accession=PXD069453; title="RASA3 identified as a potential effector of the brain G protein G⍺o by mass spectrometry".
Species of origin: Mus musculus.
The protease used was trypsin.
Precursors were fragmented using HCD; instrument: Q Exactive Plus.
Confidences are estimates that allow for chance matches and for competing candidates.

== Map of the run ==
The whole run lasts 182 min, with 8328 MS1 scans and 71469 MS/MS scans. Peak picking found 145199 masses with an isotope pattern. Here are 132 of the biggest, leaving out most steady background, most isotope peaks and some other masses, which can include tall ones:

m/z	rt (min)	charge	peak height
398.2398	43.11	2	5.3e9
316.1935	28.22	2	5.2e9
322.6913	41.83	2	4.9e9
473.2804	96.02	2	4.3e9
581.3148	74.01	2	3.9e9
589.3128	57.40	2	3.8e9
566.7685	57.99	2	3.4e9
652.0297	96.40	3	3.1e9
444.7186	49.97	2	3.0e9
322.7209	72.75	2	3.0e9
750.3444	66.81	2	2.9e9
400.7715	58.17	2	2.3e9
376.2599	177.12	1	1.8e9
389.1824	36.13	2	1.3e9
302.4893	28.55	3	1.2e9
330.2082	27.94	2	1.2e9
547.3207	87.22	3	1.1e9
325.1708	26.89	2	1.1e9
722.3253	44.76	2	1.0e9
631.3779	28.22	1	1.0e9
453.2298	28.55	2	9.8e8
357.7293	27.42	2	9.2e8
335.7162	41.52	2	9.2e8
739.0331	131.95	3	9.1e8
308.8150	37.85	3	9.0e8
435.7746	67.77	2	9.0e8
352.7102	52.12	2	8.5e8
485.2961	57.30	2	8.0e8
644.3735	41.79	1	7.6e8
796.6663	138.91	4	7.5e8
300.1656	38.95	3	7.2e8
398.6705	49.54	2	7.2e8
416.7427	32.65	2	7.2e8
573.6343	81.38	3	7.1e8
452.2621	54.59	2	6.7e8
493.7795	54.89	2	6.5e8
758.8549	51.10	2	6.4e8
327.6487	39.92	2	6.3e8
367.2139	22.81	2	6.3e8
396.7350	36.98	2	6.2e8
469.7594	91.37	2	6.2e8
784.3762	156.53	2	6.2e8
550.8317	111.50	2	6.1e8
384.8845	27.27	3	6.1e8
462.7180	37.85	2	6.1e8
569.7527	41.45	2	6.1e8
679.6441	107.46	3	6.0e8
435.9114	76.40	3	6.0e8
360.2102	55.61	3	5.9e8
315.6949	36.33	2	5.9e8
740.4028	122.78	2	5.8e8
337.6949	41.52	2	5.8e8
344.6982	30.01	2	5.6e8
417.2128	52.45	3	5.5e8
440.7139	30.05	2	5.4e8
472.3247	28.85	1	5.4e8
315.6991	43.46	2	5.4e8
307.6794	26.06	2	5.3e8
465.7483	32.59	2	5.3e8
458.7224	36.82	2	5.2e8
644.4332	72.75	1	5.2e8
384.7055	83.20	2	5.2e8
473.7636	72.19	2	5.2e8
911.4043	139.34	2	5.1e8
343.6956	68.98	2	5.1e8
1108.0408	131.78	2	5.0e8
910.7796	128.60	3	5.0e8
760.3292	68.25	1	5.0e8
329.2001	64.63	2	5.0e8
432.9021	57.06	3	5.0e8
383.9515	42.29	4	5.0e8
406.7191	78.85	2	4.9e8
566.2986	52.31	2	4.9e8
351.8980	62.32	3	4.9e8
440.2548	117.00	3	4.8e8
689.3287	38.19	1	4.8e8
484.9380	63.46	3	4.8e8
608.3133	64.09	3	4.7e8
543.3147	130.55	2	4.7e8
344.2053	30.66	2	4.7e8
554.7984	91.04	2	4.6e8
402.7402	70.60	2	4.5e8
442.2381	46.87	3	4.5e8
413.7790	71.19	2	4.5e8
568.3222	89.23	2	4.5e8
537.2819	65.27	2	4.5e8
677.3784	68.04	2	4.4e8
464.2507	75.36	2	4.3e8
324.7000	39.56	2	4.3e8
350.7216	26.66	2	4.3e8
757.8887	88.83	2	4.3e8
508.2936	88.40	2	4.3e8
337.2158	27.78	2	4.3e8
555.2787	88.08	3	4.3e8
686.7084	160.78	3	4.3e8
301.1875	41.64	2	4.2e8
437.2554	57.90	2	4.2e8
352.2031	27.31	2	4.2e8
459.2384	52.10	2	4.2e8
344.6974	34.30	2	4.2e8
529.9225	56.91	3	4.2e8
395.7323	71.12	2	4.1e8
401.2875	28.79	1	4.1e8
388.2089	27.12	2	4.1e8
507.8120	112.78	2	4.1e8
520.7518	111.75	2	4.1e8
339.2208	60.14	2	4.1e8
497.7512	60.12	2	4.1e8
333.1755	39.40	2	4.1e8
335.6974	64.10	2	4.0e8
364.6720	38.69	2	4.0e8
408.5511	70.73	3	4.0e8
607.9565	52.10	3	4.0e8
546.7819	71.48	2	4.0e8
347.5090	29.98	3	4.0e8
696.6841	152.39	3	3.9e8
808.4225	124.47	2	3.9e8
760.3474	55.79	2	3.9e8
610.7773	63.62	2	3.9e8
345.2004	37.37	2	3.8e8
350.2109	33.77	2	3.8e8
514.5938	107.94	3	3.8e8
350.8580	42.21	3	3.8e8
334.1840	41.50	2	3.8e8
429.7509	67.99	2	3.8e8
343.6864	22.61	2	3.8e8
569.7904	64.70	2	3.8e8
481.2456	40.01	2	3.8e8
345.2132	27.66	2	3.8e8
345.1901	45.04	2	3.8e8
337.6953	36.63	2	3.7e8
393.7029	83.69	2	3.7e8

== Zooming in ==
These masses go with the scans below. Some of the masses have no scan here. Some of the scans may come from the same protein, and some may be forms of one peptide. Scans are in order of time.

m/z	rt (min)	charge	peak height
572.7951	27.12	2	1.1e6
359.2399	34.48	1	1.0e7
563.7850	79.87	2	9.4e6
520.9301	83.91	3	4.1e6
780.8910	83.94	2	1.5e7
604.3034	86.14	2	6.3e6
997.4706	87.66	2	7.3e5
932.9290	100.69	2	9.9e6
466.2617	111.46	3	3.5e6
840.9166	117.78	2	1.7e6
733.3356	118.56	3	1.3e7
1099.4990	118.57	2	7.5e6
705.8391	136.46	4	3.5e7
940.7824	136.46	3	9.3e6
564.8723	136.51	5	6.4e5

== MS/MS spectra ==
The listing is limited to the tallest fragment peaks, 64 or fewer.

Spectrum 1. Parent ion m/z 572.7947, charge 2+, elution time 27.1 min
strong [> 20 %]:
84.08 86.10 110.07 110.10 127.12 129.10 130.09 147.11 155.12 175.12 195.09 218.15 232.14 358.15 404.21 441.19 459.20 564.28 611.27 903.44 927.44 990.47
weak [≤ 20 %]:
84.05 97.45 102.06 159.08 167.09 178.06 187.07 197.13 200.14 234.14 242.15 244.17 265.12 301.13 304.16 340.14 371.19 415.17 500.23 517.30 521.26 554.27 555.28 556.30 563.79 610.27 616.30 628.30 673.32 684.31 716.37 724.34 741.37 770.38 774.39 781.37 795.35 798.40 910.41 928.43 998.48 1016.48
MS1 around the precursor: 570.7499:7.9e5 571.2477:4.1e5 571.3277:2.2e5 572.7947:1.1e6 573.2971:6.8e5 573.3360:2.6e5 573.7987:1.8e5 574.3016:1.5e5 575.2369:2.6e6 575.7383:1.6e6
Peptide call: [Delta:H(2)C(2)]-KSEEQIGEAK
Confidence: 90%
Protein: Ankyrin-2 (Ank2, Q8C8R3)
Marked peaks:
147.11	y1
218.15	y2
404.21	y4
517.30	y5
774.39	y7
903.44	y8
990.47	y9
155.12	b1
242.15	b2
371.19	b3
500.23	b4
628.30	b5
741.37	b6
798.40	b7
927.44	b8
998.48	b9
129.10	y1-H2O
130.09	y1-NH3
200.14	y2-H2O
611.27	b5-NH3
724.34	b6-NH3
781.37	b7-NH3
910.41	b8-NH3
127.12	a1
563.79	parent-H2O++
564.28	parent-NH3++
159.08	internal GE-CO
187.07	internal GE
84.05	E-H2O immonium
84.08	K-NH3 immonium
86.10	L/I immonium
102.06	E immonium

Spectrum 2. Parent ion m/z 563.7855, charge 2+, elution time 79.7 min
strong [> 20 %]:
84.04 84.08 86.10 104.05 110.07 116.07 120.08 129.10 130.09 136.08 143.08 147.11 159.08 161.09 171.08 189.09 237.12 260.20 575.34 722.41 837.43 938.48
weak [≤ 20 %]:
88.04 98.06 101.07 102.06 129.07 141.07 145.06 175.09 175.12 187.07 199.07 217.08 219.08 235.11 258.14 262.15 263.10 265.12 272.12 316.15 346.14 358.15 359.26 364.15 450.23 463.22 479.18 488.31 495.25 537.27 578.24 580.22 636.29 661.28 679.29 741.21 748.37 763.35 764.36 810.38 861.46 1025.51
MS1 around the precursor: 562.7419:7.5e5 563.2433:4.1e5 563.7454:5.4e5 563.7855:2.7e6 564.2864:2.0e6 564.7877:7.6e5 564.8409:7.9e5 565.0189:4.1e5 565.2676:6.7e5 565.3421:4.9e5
Peptide call: TSTDFSEVIK
Confidence: 99%
Protein: Ankyrin-2 (Ank2, Q8C8R3)
Marked peaks:
147.11	y1
260.20	y2
359.26	y3
488.31	y4
575.34	y5
722.41	y6
837.43	y7
938.48	y8
1025.51	y9
189.09	b2
129.10	y1-H2O
130.09	y1-NH3
171.08	b2-H2O
272.12	b3-H2O
161.09	a2
199.07	internal TD-H2O
217.08	internal TD
235.11	internal FS
263.10	internal DF
316.15	internal SEV
346.14	internal TDF-H2O
364.15	internal TDF
463.22	internal FSEV
479.18	internal DFSE
84.04	E-H2O immonium
84.08	K-NH3 immonium
86.10	L/I immonium
88.04	D immonium
102.06	E immonium
120.08	F immonium

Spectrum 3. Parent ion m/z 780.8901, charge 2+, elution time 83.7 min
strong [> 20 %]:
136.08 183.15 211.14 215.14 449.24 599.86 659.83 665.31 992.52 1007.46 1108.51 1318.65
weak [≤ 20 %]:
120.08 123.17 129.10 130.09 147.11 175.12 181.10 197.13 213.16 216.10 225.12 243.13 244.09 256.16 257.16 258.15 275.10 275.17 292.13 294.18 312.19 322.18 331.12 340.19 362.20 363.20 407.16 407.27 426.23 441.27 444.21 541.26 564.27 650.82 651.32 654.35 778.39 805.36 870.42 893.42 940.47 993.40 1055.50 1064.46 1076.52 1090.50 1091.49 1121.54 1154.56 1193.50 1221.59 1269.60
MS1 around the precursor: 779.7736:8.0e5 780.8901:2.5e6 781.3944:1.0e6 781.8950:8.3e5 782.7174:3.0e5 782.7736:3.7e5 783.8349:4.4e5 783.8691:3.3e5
Peptide call: ELPITNDITDSSQK
Confidence: 99%
Protein: Ankyrin-2 (Ank2, Q8C8R3)
Marked peaks:
147.11	y1
275.17	y2
362.20	y3
449.24	y4
564.27	y5
665.31	y6
778.39	y7
893.42	y8
1007.46	y9
1108.51	y10
1221.59	y11
1318.65	y12
659.83	y12++
243.13	b2
340.19	b3
129.10	y1-H2O
130.09	y1-NH3
257.16	y2-H2O
258.15	y2-NH3
1090.50	y10-H2O
1091.49	y10-NH3
650.82	y12-H2O++
651.32	y12-NH3++
225.12	b2-H2O
322.18	b3-H2O
215.14	a2
312.19	a3
183.15	internal LP-CO
211.14	internal LP
216.10	internal TN
331.12	internal TND
426.23	internal PITN
444.21	internal ITND
541.26	internal PITND
654.35	internal PITNDI

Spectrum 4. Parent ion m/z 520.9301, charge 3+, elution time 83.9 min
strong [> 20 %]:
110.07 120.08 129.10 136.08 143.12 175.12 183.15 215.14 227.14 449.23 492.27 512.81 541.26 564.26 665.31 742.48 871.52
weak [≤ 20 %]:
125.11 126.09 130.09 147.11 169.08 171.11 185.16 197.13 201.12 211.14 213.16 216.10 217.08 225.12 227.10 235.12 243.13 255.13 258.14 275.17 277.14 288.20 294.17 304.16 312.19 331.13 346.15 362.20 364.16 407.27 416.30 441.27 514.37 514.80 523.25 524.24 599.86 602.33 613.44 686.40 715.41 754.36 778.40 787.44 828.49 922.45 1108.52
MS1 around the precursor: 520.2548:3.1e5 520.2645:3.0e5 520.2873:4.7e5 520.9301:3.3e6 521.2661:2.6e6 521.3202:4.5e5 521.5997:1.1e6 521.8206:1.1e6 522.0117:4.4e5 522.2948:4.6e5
Same neutral mass as scan 3, at another charge and at about the same time. Shared peaks include that scan's y1, y2, y3, y4, y5, y6, y7 and y10.
Peptide call: ELPITNDITDSSQK
Confidence: 99%
Protein: Ankyrin-2 (Ank2, Q8C8R3)
Marked peaks:
147.11	y1
275.17	y2
362.20	y3
449.23	y4
225.12	y4++
564.26	y5
665.31	y6
778.40	y7
1108.52	y10
243.13	b2
129.10	y1-H2O
130.09	y1-NH3
258.14	y2-NH3
215.14	a2
312.19	a3
331.13	internal TND
541.26	internal PITND

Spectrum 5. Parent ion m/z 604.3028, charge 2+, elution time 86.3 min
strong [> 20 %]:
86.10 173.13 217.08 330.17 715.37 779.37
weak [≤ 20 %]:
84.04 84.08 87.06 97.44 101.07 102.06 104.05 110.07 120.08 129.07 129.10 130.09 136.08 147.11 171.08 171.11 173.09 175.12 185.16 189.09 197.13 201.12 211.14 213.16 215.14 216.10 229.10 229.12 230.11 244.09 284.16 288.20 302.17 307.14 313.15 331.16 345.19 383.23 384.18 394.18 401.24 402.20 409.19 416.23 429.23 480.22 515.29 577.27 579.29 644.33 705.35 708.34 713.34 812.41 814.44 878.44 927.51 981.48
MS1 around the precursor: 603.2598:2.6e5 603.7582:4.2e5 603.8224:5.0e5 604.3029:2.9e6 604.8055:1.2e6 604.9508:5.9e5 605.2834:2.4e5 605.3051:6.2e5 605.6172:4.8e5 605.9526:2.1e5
Peptide call: TDLVAEVASM[Oxidation]R
Confidence: 99%
Protein: Ankyrin-2 (Ank2, Q8C8R3)
Marked peaks:
175.12	y1
409.19	y3
480.22	y4
579.29	y5
708.34	y6
779.37	y7
878.44	y8
217.08	b2
330.17	b3
429.23	b4
345.19	y3-CH4SO
416.23	y4-CH4SO
515.29	y5-CH4SO
644.33	y6-CH4SO
715.37	y7-CH4SO
814.44	y8-CH4SO
189.09	a2
302.17	a3
401.24	a4
171.11	internal VA
185.16	internal LV-CO
201.12	internal DL-CO
213.16	internal LV
229.12	internal DL
84.04	E-H2O immonium
86.10	L/I immonium
102.06	E immonium
104.05	M immonium

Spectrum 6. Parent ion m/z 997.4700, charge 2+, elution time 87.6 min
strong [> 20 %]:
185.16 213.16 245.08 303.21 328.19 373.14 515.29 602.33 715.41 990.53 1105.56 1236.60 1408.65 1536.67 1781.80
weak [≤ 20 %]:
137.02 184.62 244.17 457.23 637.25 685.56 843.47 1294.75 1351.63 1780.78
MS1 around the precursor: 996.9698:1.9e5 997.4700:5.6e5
Peptide call: IVDEQGDMDFQISPDRK selected as M+1
Confidence: 99%
Protein: Ankyrin-2 (Ank2, Q8C8R3)
Marked peaks:
303.21	y2
515.29	y4
602.33	y5
715.41	y6
843.47	y7
990.53	y8
1105.56	y9
1236.60	y10
1351.63	y11
1408.65	y12
1780.78	y15
213.16	b2
328.19	b3
457.23	b4
185.16	a2
245.08	internal DE
373.14	internal DEQ

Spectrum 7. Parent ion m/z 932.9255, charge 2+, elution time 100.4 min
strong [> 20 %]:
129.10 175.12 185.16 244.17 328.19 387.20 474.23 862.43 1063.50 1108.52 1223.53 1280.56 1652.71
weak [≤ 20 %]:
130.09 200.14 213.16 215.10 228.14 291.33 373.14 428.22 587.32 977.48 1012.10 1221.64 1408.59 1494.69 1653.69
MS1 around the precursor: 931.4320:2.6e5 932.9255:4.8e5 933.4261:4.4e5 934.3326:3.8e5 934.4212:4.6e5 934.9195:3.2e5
Peptide call: IVDEQGDMDFQISPDR
Confidence: 99%
Protein: Ankyrin-2 (Ank2, Q8C8R3)
Marked peaks:
175.12	y1
387.20	y3
474.23	y4
587.32	y5
862.43	y7
977.48	y8
1108.52	y9
1223.53	y10
1280.56	y11
1408.59	y12
1652.71	y14
213.16	b2
328.19	b3
185.16	a2
215.10	internal VD
373.14	internal DEQ

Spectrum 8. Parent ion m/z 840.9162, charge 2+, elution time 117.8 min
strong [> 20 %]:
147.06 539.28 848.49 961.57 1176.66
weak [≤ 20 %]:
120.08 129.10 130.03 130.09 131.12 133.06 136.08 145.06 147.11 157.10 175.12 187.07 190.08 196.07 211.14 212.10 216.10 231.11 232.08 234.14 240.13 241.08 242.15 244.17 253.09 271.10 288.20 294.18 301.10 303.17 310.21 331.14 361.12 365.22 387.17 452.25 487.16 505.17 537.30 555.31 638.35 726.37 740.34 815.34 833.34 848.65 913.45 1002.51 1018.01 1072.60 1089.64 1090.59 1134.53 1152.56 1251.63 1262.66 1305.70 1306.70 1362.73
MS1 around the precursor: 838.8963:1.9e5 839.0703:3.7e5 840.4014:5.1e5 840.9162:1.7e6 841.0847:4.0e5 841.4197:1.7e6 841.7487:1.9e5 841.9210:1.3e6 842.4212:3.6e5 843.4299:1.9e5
Peptide call: GSC[Propionamide]GESQLPLVSSAFK
Confidence: 70%
Protein: Ankyrin-2 (Ank2, Q8C8R3), if the peptide is right
Marked peaks:
147.11	y1
294.18	y2
365.22	y3
452.25	y4
539.28	y5
638.35	y6
848.49	y8
961.57	y9
1176.66	y11
1305.70	y12
1362.73	y13
145.06	b2
505.17	b5
833.34	b8
129.10	y1-H2O
130.09	y1-NH3
1072.60	y10-NH3
301.10	b3-H2O
487.16	b5-H2O
187.07	internal GE
211.14	internal LP
216.10	internal SQ
232.08	internal C[Propionamide]G
242.15	internal QL
310.21	internal PLV
361.12	internal C[Propionamide]GE
555.31	internal PLVSSA
120.08	F immonium
1306.70	y12 isotope

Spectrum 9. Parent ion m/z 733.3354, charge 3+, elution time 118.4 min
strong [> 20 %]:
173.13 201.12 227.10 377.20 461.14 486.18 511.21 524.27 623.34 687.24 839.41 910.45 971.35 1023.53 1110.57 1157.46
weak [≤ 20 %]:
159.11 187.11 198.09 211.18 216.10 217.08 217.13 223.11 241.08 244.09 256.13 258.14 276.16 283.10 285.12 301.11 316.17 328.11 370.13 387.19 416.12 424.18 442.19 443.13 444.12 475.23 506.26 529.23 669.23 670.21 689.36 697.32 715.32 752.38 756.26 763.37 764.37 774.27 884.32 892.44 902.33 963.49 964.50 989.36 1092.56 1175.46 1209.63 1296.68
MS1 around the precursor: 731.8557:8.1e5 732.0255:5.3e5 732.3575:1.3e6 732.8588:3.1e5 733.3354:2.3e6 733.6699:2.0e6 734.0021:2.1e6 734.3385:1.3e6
Peptide call: QDGC[Carbamidomethyl]PESQSVSLASEVFTEK
Confidence: 99%
Protein: Ankyrin-2 (Ank2, Q8C8R3)
Marked peaks:
276.16	y2
377.20	y3
524.27	y4
623.34	y5
752.38	y6
839.41	y7
910.45	y8
1023.53	y9
1110.57	y10
1209.63	y11
1296.68	y12
244.09	b2
301.11	b3
461.14	b4
687.24	b6
774.27	b7
902.33	b8
989.36	b9
1175.46	b11
258.14	y2-H2O
506.26	y4-H2O
892.44	y8-H2O
1092.56	y10-H2O
283.10	b3-H2O
443.13	b4-H2O
444.12	b4-NH3
669.23	b6-H2O
670.21	b6-NH3
756.26	b7-H2O
884.32	b8-H2O
971.35	b9-H2O
1157.46	b11-H2O
216.10	a2
159.11	internal SV-CO
173.13	internal SL-CO
187.11	internal SV
201.12	internal SL
217.08	internal ES
227.10	internal PE
387.19	internal ASEV
442.19	internal PESQ
529.23	internal PESQS

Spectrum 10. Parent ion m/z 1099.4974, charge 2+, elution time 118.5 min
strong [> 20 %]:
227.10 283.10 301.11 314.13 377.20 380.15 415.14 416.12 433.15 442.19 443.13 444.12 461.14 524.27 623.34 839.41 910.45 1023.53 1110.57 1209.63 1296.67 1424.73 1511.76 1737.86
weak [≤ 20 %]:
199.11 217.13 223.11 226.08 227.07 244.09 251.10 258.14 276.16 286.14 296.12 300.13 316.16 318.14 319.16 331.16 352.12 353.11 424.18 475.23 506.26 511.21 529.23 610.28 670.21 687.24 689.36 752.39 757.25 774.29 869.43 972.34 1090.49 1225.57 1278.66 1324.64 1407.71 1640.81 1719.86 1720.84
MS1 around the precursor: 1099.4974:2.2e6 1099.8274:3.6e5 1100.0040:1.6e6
Same neutral mass as scan 9, at another charge and at about the same time. The peaks in common include scan 9's y5, y6, y7, y8, y9, y10, y11 and y12.
Peptide call: QDGC[Carbamidomethyl]PESQSVSLASEVFTEK
Confidence: 99%
Protein: Ankyrin-2 (Ank2, Q8C8R3)
Marked peaks:
276.16	y2
377.20	y3
524.27	y4
623.34	y5
752.39	y6
839.41	y7
910.45	y8
1023.53	y9
1110.57	y10
1209.63	y11
1296.67	y12
1424.73	y13
1511.76	y14
1640.81	y15
1737.86	y16
869.43	y16++
244.09	b2
301.11	b3
461.14	b4
687.24	b6
258.14	y2-H2O
506.26	y4-H2O
1278.66	y12-H2O
1407.71	y13-NH3
1720.84	y16-NH3
226.08	b2-H2O
227.07	b2-NH3
283.10	b3-H2O
443.13	b4-H2O
444.12	b4-NH3
670.21	b6-NH3
757.25	b7-NH3
972.34	b9-NH3
433.15	a4
1090.49	parent-H2O++
199.11	internal PE-CO
227.10	internal PE
296.12	internal PES-H2O
314.13	internal PES
442.19	internal PESQ
529.23	internal PESQS

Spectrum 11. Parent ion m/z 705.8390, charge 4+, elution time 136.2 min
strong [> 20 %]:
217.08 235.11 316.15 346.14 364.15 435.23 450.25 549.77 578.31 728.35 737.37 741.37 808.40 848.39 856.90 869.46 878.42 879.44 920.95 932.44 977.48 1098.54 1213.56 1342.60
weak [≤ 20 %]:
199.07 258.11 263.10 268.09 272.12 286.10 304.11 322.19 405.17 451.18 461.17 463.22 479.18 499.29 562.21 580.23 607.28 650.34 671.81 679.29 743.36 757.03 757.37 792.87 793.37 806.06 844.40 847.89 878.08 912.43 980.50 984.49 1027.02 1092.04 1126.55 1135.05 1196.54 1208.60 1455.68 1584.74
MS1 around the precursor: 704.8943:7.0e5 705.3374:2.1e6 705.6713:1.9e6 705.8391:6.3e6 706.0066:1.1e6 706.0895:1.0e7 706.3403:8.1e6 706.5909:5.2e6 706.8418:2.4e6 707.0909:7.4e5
Peptide call: TSTDFSEVIKQELEDNDKYQQFR
Confidence: 99%
Protein: Ankyrin-2 (Ank2, Q8C8R3)
Marked peaks:
322.19	y2
450.25	y3
578.31	y4
741.37	y5
869.46	y6
435.23	y6++
984.49	y7
1098.54	y8
549.77	y8++
1213.56	y9
607.28	y9++
1342.60	y10
671.81	y10++
1455.68	y11
728.35	y11++
1584.74	y12
792.87	y12++
856.90	y13++
920.95	y14++
977.48	y15++
1027.02	y16++
1135.05	y18++
757.03	y18+++
1208.60	y19++
806.06	y19+++
844.40	y20+++
878.08	y21+++
1196.54	y9-NH3
847.89	y13-H2O++
848.39	y13-NH3++
912.43	y14-NH3++
1126.55	y18-NH3++
272.12	b3-H2O
199.07	internal TD-H2O
217.08	internal TD
235.11	internal FS
258.11	internal QE
263.10	internal DF
286.10	internal STD-H2O
304.11	internal STD
316.15	internal SEV
346.14	internal TDF-H2O
364.15	internal TDF
451.18	internal STDF
463.22	internal FSEV
479.18	internal DFSE
499.29	internal IKQE
793.37	y12++ isotope
878.42	y21+++ isotope

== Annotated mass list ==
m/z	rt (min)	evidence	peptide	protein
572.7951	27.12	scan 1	[Delta:H(2)C(2)]-KSEEQIGEAK	Ank2
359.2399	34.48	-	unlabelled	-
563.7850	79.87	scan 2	TSTDFSEVIK	Ank2
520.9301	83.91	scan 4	ELPITNDITDSSQK	Ank2
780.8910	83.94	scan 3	ELPITNDITDSSQK	Ank2
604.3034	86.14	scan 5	TDLVAEVASM[Oxidation]R	Ank2
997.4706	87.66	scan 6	IVDEQGDMDFQISPDRK selected as M+1	Ank2
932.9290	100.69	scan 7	IVDEQGDMDFQISPDR	Ank2
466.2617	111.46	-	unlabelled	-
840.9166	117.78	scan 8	GSC[Propionamide]GESQLPLVSSAFK (uncertain)	Ank2, if the peptide is right
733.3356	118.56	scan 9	QDGC[Carbamidomethyl]PESQSVSLASEVFTEK	Ank2
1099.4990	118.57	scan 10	QDGC[Carbamidomethyl]PESQSVSLASEVFTEK	Ank2
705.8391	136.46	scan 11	TSTDFSEVIKQELEDNDKYQQFR	Ank2
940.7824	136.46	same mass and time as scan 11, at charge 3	TSTDFSEVIKQELEDNDKYQQFR	Ank2
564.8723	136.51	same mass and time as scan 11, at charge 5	TSTDFSEVIKQELEDNDKYQQFR	Ank2

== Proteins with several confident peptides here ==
- Scans 1, 2, 3, 4, 5, 6, 7, 9, 10 and 11: 8 peptides of Ankyrin-2 (Ank2, Q8C8R3). These scans cover residues 2078-2117, 2216-2225, 2241-2254, 2286-2305 and 2455-2465 of its 3898 residues. Scan 8 may belong here too.